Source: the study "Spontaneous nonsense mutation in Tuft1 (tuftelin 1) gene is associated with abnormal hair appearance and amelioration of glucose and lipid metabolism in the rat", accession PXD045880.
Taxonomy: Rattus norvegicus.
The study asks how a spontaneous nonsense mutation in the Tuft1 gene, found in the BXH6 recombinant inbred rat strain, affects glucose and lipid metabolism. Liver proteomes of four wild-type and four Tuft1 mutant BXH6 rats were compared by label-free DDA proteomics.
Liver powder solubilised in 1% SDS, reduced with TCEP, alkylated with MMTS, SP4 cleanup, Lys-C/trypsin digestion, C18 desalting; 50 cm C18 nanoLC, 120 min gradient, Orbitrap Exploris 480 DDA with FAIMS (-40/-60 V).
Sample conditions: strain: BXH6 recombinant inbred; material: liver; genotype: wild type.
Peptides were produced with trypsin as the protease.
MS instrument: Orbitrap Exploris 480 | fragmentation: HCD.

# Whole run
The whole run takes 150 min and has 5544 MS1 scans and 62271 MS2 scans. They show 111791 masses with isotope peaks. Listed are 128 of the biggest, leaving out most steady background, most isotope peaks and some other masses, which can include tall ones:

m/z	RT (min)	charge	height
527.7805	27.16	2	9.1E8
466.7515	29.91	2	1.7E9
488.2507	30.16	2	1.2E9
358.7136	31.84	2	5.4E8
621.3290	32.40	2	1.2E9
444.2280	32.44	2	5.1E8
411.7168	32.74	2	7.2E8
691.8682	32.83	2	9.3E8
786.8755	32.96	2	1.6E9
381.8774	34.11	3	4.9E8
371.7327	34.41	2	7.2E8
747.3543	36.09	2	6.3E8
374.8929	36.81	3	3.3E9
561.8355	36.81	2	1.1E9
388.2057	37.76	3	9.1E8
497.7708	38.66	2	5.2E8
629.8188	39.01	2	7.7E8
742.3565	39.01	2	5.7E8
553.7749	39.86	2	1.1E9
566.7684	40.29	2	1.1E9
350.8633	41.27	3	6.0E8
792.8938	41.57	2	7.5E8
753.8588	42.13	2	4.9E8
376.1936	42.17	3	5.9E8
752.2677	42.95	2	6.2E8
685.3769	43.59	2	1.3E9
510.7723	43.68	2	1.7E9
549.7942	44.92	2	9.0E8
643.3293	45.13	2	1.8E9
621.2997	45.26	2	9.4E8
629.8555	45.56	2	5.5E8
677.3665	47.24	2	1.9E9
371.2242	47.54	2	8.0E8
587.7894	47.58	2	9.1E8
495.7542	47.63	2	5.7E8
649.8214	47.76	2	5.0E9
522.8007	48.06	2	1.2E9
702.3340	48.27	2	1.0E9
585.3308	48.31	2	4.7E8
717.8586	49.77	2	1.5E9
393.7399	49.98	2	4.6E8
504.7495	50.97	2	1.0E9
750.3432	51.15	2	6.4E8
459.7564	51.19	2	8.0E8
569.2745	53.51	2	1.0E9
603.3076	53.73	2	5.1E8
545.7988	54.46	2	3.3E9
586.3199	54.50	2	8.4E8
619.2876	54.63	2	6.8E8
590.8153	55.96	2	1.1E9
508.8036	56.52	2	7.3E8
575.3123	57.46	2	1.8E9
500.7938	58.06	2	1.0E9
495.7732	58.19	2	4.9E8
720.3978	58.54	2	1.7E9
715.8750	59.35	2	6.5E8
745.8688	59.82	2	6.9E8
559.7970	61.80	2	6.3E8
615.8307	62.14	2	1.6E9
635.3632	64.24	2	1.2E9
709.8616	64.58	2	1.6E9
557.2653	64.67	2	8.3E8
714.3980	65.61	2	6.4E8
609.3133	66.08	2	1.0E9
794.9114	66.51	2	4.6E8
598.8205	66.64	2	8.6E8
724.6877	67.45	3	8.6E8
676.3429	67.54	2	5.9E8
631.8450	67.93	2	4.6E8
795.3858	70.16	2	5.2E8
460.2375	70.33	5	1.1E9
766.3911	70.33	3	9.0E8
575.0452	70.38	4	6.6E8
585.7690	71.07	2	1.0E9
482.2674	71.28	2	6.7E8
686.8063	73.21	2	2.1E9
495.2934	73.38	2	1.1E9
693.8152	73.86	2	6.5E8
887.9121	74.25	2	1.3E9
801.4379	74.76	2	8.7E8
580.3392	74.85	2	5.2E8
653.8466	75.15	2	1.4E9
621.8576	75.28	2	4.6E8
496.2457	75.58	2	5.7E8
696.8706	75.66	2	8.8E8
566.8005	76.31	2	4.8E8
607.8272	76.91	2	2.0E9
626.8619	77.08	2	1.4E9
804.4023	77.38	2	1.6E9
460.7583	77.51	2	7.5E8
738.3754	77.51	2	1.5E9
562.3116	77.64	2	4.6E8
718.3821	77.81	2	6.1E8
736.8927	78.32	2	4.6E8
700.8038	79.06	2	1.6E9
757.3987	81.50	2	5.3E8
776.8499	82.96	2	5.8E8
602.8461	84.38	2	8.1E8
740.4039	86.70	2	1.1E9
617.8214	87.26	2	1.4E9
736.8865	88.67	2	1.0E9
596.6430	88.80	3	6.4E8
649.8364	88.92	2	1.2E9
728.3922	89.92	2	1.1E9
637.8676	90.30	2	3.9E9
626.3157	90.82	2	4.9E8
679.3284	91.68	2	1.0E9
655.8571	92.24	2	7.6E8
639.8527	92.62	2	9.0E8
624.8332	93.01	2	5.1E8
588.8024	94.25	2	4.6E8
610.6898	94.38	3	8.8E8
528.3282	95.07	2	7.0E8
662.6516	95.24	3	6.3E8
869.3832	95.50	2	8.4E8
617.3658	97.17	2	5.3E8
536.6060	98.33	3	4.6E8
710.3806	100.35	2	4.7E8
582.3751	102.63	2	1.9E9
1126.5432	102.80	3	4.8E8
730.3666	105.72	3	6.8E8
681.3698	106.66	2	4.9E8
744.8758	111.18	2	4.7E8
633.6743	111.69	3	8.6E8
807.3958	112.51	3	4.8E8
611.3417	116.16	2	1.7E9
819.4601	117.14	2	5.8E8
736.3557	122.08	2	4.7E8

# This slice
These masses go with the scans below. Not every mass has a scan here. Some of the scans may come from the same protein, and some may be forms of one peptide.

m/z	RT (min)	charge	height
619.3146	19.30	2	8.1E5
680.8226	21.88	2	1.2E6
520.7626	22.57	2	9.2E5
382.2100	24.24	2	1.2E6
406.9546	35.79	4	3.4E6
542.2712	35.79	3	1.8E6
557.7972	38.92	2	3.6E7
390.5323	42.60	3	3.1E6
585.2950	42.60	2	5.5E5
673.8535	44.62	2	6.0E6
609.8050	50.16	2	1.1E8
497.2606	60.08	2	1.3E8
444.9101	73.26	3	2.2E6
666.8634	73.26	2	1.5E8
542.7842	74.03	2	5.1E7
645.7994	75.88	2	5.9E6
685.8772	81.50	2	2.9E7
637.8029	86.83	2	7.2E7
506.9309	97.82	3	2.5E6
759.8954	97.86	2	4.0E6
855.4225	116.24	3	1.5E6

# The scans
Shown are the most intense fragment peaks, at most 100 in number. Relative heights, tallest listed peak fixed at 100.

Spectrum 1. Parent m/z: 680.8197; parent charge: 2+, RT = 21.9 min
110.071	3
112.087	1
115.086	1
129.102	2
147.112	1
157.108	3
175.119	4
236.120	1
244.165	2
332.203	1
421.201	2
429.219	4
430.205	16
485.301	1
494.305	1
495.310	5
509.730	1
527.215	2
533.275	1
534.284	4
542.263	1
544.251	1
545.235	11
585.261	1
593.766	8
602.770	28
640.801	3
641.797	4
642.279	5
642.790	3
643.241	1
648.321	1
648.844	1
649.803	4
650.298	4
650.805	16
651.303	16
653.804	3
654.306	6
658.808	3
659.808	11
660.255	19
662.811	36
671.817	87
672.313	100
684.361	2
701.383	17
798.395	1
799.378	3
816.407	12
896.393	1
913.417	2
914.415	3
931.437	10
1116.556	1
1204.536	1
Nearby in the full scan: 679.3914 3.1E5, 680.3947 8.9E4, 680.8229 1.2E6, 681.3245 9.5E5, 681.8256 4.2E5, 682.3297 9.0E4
Call: RGTDDDRPSWR (0.99)
Source protein: Eukaryotic translation initiation factor 3 subunit A (Eif3a, Q1JU68)
Fragment ions:
imm. R-NH3	112.09
y1-H2O	157.11
y1	175.12
b4	430.21
b5-H2O	527.22
b5	545.24
b10²⁺	593.77
y10²⁺	602.77
b6	660.26
prec-H2O²⁺	671.82
prec-NH3²⁺	672.31
y5-NH3	684.36
y5	701.38
y6-H2O	798.40
y6-NH3	799.38
y6	816.41
b8-NH3	896.39
b8	913.42
y7-NH3	914.42
y7	931.44
y10	1204.54

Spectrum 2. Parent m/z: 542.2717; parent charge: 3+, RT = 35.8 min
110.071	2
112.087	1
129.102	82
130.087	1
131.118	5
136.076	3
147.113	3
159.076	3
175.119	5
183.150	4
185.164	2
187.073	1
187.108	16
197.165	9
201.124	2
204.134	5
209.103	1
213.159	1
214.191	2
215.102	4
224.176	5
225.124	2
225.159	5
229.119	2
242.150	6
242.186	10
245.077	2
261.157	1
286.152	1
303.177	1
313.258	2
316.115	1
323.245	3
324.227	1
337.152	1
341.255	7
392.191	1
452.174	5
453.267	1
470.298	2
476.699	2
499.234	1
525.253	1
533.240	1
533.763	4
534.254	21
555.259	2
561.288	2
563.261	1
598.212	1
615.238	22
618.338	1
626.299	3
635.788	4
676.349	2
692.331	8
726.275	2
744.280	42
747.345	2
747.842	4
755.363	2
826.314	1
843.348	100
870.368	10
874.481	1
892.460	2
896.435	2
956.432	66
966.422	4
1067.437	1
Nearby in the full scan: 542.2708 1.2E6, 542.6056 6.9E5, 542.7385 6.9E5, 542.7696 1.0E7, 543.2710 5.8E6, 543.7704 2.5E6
Call: LQIC[Methylthio]TQHHTEAIGK (0.90)
Source protein: Oxysterol-binding protein (Osbpl11, A6IRL8)
Fragment ions:
imm. H	110.07
y1-H2O	129.10
y1-NH3	130.09
y1	147.11
y2-NH3	187.11
y2	204.13
b2-NH3	225.12
b2	242.15
y10²⁺	561.29
y6	618.34
y11²⁺	635.79
y12²⁺	692.33
y13-H2O²⁺	747.35
y13-NH3²⁺	747.84
y8	892.46
Further peaks fit a co-eluting peptide: KLVEYC[Methylthio]QR/2 at m/z 542.77, with y1 175.12, b2 242.19, y2 303.18, b3 341.26, y3 452.17, b4 470.30, y4 615.24, y5 744.28, y6 843.35, y7 956.43

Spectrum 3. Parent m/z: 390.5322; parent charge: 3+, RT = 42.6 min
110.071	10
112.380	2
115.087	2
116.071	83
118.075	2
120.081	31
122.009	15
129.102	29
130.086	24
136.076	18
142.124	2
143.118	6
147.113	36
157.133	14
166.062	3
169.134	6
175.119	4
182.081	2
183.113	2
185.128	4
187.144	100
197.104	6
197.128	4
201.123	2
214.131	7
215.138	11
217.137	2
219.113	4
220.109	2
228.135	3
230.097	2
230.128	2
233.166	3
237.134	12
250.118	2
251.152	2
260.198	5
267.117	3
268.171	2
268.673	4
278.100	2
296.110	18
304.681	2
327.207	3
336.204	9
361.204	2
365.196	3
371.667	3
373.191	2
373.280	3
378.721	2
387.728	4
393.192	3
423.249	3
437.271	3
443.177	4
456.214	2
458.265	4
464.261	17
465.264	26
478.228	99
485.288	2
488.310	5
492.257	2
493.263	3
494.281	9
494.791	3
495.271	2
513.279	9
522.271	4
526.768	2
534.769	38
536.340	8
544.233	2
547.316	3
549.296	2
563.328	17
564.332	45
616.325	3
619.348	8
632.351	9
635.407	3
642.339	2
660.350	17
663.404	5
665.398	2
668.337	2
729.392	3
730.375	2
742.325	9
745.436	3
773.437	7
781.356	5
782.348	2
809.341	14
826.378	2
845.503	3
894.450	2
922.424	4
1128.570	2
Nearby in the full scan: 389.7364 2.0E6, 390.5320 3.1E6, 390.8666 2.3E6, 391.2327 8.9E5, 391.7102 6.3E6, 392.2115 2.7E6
Call: TLGRPTTFC[Methylthio]K (0.99)
Source protein: glucuronosyltransferase (Ugt2a3, A6KU29)
Fragment ions:
imm. F	120.08
y1-H2O	129.10
y1-NH3	130.09
y1	147.11
a2	187.14
b2-H2O	197.13
b2	215.14
y2-H2O	278.10
y2	296.11
b6-H2O²⁺	304.68
y6²⁺	371.67
y3	443.18
y8²⁺	478.23
y9²⁺	534.77
y6	742.33

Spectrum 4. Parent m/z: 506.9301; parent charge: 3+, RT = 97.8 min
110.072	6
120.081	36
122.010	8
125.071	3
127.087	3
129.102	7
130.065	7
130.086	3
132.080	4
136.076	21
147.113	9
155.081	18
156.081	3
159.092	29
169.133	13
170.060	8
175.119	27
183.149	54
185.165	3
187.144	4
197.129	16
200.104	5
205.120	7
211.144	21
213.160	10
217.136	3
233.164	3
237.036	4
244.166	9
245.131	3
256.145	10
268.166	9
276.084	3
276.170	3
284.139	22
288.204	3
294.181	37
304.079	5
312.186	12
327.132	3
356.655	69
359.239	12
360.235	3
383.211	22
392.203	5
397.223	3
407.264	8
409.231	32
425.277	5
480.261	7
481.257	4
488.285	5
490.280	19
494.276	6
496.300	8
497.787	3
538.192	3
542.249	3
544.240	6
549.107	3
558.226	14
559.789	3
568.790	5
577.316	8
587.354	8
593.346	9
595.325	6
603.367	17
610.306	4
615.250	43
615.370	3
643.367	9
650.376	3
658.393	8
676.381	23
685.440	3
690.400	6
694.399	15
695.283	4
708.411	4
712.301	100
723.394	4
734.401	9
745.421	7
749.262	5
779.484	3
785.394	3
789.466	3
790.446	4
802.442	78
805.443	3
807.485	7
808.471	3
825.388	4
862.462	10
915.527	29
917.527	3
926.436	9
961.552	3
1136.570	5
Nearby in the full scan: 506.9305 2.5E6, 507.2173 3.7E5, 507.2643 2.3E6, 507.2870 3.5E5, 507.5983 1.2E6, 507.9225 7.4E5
Call: AQDTQIGAMLMAIR (0.90)
Source protein: Thymidine phosphorylase (Tymp, Q5FVR2)
Fragment ions:
y1	175.12
b2	200.10
y2	288.20
y3	359.24
y9²⁺	488.29
y4	490.28
b5	544.24
y5	603.37
y6	734.40
b8	785.39
y7	805.44
y8	862.46

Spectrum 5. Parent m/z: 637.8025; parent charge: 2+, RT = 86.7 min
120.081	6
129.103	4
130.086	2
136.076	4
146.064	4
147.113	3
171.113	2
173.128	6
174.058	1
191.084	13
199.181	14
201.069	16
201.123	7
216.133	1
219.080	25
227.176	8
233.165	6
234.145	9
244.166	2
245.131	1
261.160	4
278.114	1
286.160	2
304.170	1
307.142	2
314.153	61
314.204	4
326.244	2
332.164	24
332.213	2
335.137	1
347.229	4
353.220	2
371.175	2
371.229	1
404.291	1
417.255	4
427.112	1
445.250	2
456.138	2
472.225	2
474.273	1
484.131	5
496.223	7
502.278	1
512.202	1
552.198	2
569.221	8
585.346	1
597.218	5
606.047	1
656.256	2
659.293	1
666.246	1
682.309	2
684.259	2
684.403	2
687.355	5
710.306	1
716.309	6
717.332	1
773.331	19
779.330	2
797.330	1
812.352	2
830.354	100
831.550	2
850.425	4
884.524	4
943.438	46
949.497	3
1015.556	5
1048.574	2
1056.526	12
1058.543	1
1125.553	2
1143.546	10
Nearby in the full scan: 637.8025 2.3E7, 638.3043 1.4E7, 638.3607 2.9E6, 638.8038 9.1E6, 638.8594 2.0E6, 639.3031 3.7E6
Call: MSLLGGGYC[Methylthio]ISK (0.99)
Source protein: Retinol dehydrogenase 7 (Rdh7, P55006)
Fragment ions:
y1-H2O	129.10
y1-NH3	130.09
imm. Y	136.08
y1	147.11
LG internal	171.11
SL-CO internal	173.13
a2	191.08
LL-CO internal	199.18
b2-H2O	201.07
SL internal	201.12
y2-H2O	216.13
b2	219.08
LL internal	227.18
y2	234.15
GGY internal	278.11
a3	304.17
b3-H2O	314.15
b3	332.16
GGGY internal	335.14
y3	347.23
SLLG internal	371.23
a4	417.26
GGYC[Methylthio] internal	427.11
b4	445.25
y9²⁺	472.23
a5	474.27
y4	496.22
b5	502.28
y5	659.29
y6	716.31
y7	773.33
y8-H2O	812.35
y8	830.35
y9	943.44
y10	1056.53
y11-H2O	1125.55
y11	1143.55

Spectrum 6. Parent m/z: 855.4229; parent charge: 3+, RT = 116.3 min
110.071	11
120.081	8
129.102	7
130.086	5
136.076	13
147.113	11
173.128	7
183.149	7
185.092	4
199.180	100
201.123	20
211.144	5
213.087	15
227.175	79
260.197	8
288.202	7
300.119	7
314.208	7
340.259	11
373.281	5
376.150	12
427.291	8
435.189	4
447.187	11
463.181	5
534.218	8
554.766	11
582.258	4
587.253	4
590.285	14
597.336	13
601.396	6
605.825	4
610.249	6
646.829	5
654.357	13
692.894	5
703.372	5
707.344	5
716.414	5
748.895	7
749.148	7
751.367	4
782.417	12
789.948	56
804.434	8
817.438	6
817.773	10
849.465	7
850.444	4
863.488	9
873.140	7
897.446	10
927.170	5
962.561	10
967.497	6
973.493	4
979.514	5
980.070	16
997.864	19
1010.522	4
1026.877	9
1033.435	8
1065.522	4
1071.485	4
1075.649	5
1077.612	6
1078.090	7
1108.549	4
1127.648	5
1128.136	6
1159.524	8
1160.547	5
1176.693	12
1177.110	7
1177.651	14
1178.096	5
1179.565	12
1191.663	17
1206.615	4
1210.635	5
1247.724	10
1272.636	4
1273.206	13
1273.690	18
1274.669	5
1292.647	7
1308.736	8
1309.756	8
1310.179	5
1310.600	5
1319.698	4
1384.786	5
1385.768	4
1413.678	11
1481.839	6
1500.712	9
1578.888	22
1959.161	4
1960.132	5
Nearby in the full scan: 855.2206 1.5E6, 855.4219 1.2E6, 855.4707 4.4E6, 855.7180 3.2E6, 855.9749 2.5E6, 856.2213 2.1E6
Call: NVGHTLEVEEALLC[Methylthio]LDGAGPPDLR (0.90)
Source protein: Thymidine phosphorylase (Tymp, Q5FVR2)
Fragment ions:
imm. H	110.07
y2	288.20
b10²⁺	554.77
b11²⁺	590.29
y5	597.34
b12²⁺	646.83
y6	654.36
b13²⁺	703.37
b7	751.37
y8	782.42
b8	850.44
y9	897.45
y10	1010.52
y11	1159.52
b11	1179.57
b12	1292.65

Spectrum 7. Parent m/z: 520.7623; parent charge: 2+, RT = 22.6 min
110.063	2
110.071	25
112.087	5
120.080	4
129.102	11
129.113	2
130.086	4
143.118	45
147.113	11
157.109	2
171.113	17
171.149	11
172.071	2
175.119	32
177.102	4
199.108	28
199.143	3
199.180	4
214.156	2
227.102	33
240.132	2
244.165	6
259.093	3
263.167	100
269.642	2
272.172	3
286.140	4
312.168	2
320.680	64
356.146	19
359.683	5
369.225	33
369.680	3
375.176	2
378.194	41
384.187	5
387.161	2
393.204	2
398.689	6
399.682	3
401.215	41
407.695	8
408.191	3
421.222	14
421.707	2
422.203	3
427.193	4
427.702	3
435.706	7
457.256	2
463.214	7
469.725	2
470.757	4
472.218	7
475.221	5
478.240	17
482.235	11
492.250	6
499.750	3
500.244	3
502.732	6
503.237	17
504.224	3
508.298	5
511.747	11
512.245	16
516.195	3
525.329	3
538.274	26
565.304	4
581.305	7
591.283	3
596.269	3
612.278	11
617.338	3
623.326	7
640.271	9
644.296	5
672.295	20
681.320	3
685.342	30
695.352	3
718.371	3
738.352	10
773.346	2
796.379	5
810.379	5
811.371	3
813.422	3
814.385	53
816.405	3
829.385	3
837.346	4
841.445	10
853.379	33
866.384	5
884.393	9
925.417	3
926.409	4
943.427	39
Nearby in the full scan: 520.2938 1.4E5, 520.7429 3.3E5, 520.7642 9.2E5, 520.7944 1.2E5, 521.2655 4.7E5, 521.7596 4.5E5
Call: GLDDDRPPR (0.99)
Source protein: Eukaryotic translation initiation factor 3 subunit A (Eif3a, Q1JU68)
Fragment ions:
imm. R-NH3	112.09
imm. R	129.11
a2	143.12
y1-H2O	157.11
b2	171.11
y1	175.12
y4²⁺	263.17
y2	272.17
b3	286.14
y5-NH3²⁺	312.17
y5²⁺	320.68
y3	369.23
y6-NH3²⁺	369.68
y6²⁺	378.19
DDR internal	387.16
y7-NH3²⁺	427.19
y7²⁺	435.71
y8²⁺	492.25
y4-NH3	508.30
prec-NH3²⁺	512.25
b5	516.20
y4	525.33
y5-NH3	623.33
a6	644.30
b6	672.30
y6-NH3	738.35
y7-NH3	853.38

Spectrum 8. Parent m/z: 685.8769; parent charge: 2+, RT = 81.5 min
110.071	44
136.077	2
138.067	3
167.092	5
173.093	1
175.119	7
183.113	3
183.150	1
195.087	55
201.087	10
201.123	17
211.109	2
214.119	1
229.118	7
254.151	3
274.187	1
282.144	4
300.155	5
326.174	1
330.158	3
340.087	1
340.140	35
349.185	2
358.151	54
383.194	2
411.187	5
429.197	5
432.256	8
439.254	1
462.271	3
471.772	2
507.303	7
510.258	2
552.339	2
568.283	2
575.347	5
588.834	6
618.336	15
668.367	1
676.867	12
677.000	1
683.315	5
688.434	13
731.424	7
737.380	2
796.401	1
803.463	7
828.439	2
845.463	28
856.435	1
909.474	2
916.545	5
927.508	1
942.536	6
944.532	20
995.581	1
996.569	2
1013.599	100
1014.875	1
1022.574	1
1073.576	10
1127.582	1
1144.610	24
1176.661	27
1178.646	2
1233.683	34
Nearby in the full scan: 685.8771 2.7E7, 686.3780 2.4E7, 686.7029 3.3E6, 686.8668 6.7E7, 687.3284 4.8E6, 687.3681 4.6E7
Call: HGYPIDILLSSR (0.99)
Source protein: a variant or close relative of Flavin-containing monooxygenase 5 (Fmo5, Q8K4C0)
Fragment ions:
imm. H	110.07
imm. Y	136.08
a2	167.09
y1	175.12
LS-H2O internal	183.11
b2	195.09
LS internal	201.12
ID internal	229.12
a3	330.16
b3-H2O	340.14
y3	349.19
b3	358.15
PIDI internal	439.25
y4	462.27
y9²⁺	507.30
PIDIL internal	552.34
b5	568.28
y5	575.35
y10²⁺	588.83
prec-H2O²⁺	676.87
b6	683.32
y6	688.43
b7	796.40
y7	803.46
b8	909.47
y8	916.55
y9-H2O	995.58
y9-NH3	996.57
y9	1013.60
b9	1022.57
y10	1176.66
y11	1233.68

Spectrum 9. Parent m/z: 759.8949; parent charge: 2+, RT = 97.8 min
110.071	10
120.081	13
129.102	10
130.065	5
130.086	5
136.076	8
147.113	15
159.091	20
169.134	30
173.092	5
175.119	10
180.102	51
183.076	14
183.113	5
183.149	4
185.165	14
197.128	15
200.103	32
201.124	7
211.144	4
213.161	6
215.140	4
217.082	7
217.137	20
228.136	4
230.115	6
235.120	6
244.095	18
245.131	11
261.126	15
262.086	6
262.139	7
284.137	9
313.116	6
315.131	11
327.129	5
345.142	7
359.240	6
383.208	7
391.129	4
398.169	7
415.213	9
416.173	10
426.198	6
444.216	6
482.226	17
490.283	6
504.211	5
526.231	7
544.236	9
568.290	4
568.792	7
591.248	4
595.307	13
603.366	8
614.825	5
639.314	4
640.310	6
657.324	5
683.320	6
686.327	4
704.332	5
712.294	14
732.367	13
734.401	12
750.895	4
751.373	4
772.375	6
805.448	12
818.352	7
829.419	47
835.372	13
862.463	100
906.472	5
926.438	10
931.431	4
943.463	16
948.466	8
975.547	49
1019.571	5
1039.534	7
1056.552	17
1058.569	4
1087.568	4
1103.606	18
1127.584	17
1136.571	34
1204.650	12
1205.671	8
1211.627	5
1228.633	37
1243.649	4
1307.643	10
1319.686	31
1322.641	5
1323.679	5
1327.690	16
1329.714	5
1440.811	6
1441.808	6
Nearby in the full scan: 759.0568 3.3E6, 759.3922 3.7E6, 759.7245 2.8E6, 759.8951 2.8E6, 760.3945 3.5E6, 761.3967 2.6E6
The same neutral mass as scan 4, at another charge and at about the same time. Recurring here: that scan's b5, y1, y3, y4, y5, y6, y7 and y8.
Call: AQDTQIGAMLMAIR (0.99)
Source protein: Thymidine phosphorylase (Tymp, Q5FVR2)
Fragment ions:
y1	175.12
b2-NH3	183.08
b2	200.10
b3	315.13
QDT-H2O internal	327.13
QDT internal	345.14
y3	359.24
b4-H2O	398.17
b4	416.17
y4	490.28
b5-H2O	526.23
b5	544.24
y5	603.37
b6-H2O	639.31
b6	657.32
y6	734.40
prec-H2O²⁺	750.90
prec-NH3²⁺	751.37
y7	805.45
y8	862.46
y9	975.55
y10	1103.61
y11	1204.65
y12	1319.69

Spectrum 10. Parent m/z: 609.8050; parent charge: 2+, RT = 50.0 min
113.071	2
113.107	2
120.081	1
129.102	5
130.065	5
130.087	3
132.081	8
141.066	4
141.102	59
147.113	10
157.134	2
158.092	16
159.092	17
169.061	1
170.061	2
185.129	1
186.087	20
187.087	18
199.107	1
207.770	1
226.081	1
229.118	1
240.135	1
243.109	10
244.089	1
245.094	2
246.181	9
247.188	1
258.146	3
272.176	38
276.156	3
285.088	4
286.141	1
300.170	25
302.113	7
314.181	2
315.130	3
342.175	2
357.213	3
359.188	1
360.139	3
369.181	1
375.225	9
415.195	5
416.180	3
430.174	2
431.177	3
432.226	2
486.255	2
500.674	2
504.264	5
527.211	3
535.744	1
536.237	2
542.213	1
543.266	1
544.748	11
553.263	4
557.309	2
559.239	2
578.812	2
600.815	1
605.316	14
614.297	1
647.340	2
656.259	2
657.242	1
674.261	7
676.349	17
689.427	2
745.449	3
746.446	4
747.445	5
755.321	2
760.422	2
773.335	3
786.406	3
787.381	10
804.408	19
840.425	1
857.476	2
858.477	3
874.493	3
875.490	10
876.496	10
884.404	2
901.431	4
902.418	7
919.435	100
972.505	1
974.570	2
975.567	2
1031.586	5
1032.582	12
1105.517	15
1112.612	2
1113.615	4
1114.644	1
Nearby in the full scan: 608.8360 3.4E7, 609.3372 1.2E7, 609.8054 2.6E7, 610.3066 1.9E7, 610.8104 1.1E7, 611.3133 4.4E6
Call: LWDQATEEVK (0.99)
Source protein: Retinol dehydrogenase 7 (Rdh7, P55006)
Fragment ions:
y1-H2O	129.10
y1-NH3	130.09
y1	147.11
imm. W	159.09
EV internal	229.12
y2	246.18
a2	272.18
b2	300.17
WD internal	302.11
DQA internal	315.13
y3-H2O	357.21
TEE internal	360.14
y3	375.23
b3	415.20
DQAT internal	416.18
WDQ internal	430.17
ATEE internal	431.18
y4-H2O	486.26
y4	504.26
b4	543.27
y9-NH3²⁺	544.75
y9²⁺	553.26
y5	605.32
b5	614.30
y6	676.35
y7-H2O	786.41
y7-NH3	787.38
y7	804.41
y8-H2O	901.43
y8-NH3	902.42
y8	919.44
y9	1105.52
Further peaks fit a co-eluting peptide: NAGVEGSLIVEK/2 at m/z 608.33, with b2 186.09, b3 243.11, y2 276.16, b4 342.18, y7 745.45, y8 874.49

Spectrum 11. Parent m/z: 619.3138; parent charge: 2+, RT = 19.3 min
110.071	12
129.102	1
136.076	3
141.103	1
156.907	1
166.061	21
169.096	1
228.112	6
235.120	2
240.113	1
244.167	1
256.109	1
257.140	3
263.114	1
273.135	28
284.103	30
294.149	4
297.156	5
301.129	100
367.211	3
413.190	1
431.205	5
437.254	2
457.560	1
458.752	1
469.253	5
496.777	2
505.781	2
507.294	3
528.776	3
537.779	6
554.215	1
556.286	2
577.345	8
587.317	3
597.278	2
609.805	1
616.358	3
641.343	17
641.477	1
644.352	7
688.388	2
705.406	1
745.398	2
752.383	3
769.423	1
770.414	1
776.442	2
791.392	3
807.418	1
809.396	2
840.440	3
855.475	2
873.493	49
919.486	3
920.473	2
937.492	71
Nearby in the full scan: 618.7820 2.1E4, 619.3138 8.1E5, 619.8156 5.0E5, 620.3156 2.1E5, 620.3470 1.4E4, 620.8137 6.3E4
Call: YHPAQPLHM[Oxidation]K (0.99)
Source protein: D-amino-acid oxidase (Dao, O35078)
Fragment ions:
imm. H	110.07
y1-H2O	129.10
imm. Y	136.08
PA-CO internal	141.10
PA internal	169.10
HP internal	235.12
a2	273.14
y2	294.15
PAQ internal	297.16
b2	301.13
y3-CH4SO	367.21
y3	431.21
y8-CH4SO²⁺	437.25
y8²⁺	469.25
y9-CH4SO²⁺	505.78
PAQPL internal	507.29
y9²⁺	537.78
y5-CH4SO	577.35
b5	597.28
y5	641.34
PAQPLH internal	644.35
y6-CH4SO	705.41
y6-NH3	752.38
y7-CH4SO	776.44
b7	807.42
y7	840.44
y8-CH4SO	873.49
y8-NH3	920.47
y8	937.49

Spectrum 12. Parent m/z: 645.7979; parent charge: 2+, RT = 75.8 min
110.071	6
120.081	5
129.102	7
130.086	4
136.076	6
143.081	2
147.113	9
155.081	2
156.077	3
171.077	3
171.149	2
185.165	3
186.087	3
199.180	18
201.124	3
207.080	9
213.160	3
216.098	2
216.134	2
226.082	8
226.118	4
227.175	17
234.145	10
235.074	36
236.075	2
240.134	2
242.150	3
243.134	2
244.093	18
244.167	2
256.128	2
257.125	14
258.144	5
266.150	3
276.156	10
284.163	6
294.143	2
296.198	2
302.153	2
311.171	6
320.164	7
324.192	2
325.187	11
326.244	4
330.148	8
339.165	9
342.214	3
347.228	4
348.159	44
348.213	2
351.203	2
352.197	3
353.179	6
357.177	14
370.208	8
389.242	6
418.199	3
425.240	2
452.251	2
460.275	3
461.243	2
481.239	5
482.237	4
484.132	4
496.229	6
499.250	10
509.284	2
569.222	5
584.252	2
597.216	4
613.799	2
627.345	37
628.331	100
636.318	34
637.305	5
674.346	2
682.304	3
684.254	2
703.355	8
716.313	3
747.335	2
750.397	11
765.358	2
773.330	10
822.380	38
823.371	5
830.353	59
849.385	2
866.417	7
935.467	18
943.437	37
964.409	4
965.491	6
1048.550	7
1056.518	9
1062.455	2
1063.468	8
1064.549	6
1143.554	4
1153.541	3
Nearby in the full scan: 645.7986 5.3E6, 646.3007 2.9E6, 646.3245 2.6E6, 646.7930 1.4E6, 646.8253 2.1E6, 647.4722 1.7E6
Against scan 5, the neutral mass is about 15.99 Da heavier. Recurring here: that scan's y3, y4, y6, y7, y8, y9, y10 and y11. Moved by the same mass: that scan's b2 to 235.07, b3 to 348.16, b4 to 461.24.
Call: M[Oxidation]SLLGGGYC[Methylthio]ISK (0.99)
Source protein: Retinol dehydrogenase 7 (Rdh7, P55006)
Fragment ions:
y1-H2O	129.10
y1-NH3	130.09
imm. Y	136.08
y1	147.11
b2-CH4SO	171.08
a2	207.08
y2-H2O	216.13
y2	234.15
b2	235.07
b2 M+1	236.08
a3	320.16
b3-H2O	330.15
y3	347.23
b3	348.16
b4	461.24
y4	496.23
prec-CH4SO²⁺	613.80
y6	716.31
y7	773.33
y8	830.35
y9	943.44
y10	1056.52
y11	1143.55

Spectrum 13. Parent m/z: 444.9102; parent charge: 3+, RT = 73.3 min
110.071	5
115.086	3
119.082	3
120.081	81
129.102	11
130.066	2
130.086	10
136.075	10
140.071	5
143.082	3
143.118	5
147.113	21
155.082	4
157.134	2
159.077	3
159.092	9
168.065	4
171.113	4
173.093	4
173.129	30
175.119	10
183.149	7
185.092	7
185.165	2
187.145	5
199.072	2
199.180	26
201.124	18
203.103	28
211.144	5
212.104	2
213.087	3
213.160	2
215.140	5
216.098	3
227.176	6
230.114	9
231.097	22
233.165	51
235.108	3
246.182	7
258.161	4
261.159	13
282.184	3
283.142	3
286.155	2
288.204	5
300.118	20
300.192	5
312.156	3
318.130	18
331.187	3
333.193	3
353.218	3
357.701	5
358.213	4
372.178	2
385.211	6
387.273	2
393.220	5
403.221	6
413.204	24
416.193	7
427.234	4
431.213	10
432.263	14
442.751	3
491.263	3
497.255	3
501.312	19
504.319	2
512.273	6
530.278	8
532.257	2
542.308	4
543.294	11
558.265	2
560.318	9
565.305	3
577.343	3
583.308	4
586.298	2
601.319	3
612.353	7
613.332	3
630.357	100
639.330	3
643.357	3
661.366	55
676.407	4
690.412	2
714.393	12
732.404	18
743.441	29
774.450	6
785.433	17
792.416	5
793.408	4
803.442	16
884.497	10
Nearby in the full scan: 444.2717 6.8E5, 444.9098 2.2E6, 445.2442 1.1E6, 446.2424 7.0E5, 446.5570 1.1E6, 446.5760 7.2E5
Call: TESIVAATQWVK (0.99)
Source protein: Retinol dehydrogenase 7 (Rdh7, P55006) (or a close relative)
Fragment ions:
y1-H2O	129.10
y1-NH3	130.09
y1	147.11
imm. W	159.09
a2	203.10
b2-H2O	213.09
b2	231.10
y2	246.18
b3-H2O	300.12
SIV internal	300.19
b3	318.13
y5²⁺	331.19
y6-H2O²⁺	357.70
y7-H2O²⁺	393.22
a4	403.22
b4-H2O	413.20
TQW internal	416.19
b4	431.21
y3	432.26
y8-H2O²⁺	442.75
b5-H2O	512.27
b5	530.28
y4-H2O	542.31
y4-NH3	543.29
y4	560.32
b6-H2O	583.31
b6	601.32
y5-H2O	643.36
y5	661.37
y6-H2O	714.39
y6	732.40
y7-H2O	785.43
y7	803.44
y8-H2O	884.50

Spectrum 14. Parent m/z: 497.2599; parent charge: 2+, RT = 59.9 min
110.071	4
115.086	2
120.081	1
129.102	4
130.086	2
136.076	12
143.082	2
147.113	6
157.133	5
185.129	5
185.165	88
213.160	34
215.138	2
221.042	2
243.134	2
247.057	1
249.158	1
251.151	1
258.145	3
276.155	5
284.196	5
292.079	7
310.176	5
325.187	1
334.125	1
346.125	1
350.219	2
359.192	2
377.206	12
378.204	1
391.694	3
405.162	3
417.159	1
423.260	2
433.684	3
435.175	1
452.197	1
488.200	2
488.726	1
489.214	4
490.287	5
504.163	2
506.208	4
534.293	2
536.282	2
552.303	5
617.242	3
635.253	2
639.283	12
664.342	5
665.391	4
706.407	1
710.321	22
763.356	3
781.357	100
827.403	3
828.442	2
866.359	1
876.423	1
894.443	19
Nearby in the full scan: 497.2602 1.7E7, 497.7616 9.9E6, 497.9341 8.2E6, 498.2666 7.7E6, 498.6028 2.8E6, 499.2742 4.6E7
Call: VLAAC[Methylthio]LTEK (0.99)
Source protein: Retinol dehydrogenase 7 (Rdh7, P55006) (or a close relative)
Fragment ions:
AA-CO internal	115.09
y1-H2O	129.10
y1-NH3	130.09
AA internal	143.08
y1	147.11
LA-CO internal	157.13
LA internal	185.13
a2	185.17
b2	213.16
LT internal	215.14
AC[Methylthio] internal	221.04
y2-H2O	258.15
y2	276.16
b3	284.20
AAC[Methylthio] internal	292.08
AC[Methylthio]L internal	334.13
y3-H2O	359.19
y3	377.21
LAAC[Methylthio] internal	405.16
AC[Methylthio]LT internal	435.18
y4	490.29
y5	639.28
y6	710.32
y7	781.36
y8-H2O	876.42
y8	894.44

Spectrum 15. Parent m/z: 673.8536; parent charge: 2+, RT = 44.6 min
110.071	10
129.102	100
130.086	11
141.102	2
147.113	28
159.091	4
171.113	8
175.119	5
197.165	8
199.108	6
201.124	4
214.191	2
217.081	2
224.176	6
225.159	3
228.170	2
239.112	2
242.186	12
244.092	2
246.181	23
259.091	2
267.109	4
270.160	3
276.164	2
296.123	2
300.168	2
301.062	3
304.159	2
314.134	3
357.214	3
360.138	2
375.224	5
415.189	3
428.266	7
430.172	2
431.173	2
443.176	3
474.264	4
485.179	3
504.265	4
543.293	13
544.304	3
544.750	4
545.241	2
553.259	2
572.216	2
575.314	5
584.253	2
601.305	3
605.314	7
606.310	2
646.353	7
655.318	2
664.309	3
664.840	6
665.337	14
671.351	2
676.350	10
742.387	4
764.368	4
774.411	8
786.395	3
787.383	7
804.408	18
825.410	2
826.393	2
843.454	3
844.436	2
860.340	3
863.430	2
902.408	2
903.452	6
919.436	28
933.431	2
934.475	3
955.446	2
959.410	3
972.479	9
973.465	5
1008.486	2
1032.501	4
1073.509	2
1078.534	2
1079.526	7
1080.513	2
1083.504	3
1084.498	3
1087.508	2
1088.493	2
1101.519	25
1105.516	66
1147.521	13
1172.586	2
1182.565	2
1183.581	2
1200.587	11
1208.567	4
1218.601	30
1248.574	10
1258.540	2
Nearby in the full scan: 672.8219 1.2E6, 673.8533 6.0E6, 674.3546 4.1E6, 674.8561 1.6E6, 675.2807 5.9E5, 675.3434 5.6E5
Against scan 10, this peptide measures about 128.10 Da heavier. Recurring here: scan 10's y3, y4, y5, y6, y7, y8, y9 and y9²⁺. Shifted by that mass: scan 10's b2 to 428.27 (b3 here), b3 to 543.29 (b4 here), b4 to 671.35 (b5 here), b5 to 742.39 (b6 here).
Call: KLWDQATEEVK (0.99)
Source protein: Retinol dehydrogenase 7 (Rdh7, P55006)
Fragment ions:
y1-H2O	129.10
y1-NH3	130.09
y1	147.11
imm. W	159.09
a2	214.19
b2-H2O	224.18
b2-NH3	225.16
y2-H2O	228.17
b2	242.19
DQ internal	244.09
y2	246.18
EE internal	259.09
y3-H2O	357.21
TEE internal	360.14
y3	375.22
b3	428.27
WDQ internal	430.17
y4	504.27
b4	543.29
y9-NH3²⁺	544.75
y9²⁺	553.26
y5	605.31
prec-H2O²⁺	664.84
prec-NH3²⁺	665.34
b5	671.35
y6	676.35
b6	742.39
y7-H2O	786.40
y7-NH3	787.38
y7	804.41
y8-NH3	902.41
y8	919.44
b8-NH3	955.45
b8	972.48
b9-H2O	1083.50
b9-NH3	1084.50
y9-H2O	1087.51
y9-NH3	1088.49
b9	1101.52
y9	1105.52
a10	1172.59
b10	1200.59
y10	1218.60

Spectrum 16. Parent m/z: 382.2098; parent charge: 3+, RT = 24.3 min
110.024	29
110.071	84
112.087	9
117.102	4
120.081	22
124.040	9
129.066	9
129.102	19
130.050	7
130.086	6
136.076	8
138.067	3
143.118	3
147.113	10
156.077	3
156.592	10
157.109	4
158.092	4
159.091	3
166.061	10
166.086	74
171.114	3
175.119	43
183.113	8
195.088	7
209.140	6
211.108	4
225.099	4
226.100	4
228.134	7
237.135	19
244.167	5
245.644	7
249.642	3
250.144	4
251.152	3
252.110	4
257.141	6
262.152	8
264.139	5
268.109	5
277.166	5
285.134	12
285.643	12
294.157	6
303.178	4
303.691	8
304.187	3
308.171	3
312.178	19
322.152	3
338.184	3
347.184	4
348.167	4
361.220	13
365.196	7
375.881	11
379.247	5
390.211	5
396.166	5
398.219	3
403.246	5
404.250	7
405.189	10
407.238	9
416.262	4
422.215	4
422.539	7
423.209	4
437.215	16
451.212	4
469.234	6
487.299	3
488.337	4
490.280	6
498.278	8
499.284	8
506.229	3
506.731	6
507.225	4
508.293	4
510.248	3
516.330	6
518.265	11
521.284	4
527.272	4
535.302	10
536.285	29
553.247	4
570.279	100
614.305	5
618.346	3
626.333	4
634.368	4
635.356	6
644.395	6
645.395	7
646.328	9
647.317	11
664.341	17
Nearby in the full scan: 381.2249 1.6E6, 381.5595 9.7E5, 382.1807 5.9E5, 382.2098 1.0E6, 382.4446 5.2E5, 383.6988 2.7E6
Call: no reliable match

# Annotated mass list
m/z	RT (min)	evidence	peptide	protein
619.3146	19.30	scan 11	YHPAQPLHM[Oxidation]K	Dao
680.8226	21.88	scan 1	RGTDDDRPSWR	Eif3a
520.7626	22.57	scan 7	GLDDDRPPR	Eif3a
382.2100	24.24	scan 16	unlabelled	-
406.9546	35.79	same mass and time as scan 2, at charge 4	LQIC[Methylthio]TQHHTEAIGK	Osbpl11
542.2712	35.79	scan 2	LQIC[Methylthio]TQHHTEAIGK	Osbpl11
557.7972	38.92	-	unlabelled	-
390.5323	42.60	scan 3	TLGRPTTFC[Methylthio]K	Ugt2a3
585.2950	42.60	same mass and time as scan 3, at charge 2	TLGRPTTFC[Methylthio]K	Ugt2a3
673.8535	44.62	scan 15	KLWDQATEEVK	Rdh7
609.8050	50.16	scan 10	LWDQATEEVK	Rdh7
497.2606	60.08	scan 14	VLAAC[Methylthio]LTEK	Rdh7 (or a close relative)
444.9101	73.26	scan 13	TESIVAATQWVK	Rdh7 (or a close relative)
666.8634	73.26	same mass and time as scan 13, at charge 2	TESIVAATQWVK	Rdh7 (or a close relative)
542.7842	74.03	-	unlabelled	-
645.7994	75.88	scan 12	M[Oxidation]SLLGGGYC[Methylthio]ISK	Rdh7
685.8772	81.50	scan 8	HGYPIDILLSSR	a variant or close relative of Fmo5
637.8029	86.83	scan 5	MSLLGGGYC[Methylthio]ISK	Rdh7
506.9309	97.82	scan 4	AQDTQIGAMLMAIR	Tymp
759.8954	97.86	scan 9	AQDTQIGAMLMAIR	Tymp
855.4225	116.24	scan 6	NVGHTLEVEEALLC[Methylthio]LDGAGPPDLR	Tymp

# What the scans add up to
- Scans 1 and 7: 2 peptides of Eukaryotic translation initiation factor 3 subunit A (Eif3a, Q1JU68). These scans cover residues 980-990 and 1021-1029 of its 1354 residues.
- Scans 4, 6 and 9: 2 peptides of Thymidine phosphorylase (Tymp, Q5FVR2). These scans cover residues 59-72 and 273-296 of its 476 residues.
- Scans 5, 10, 12, 13, 14 and 15: 5 peptides of Retinol dehydrogenase 7 (Rdh7, P55006). These scans cover residues 56-64, 87-98, 169-180 and 225-235 of its 317 residues. 2 of the peptides could also come from a close relative.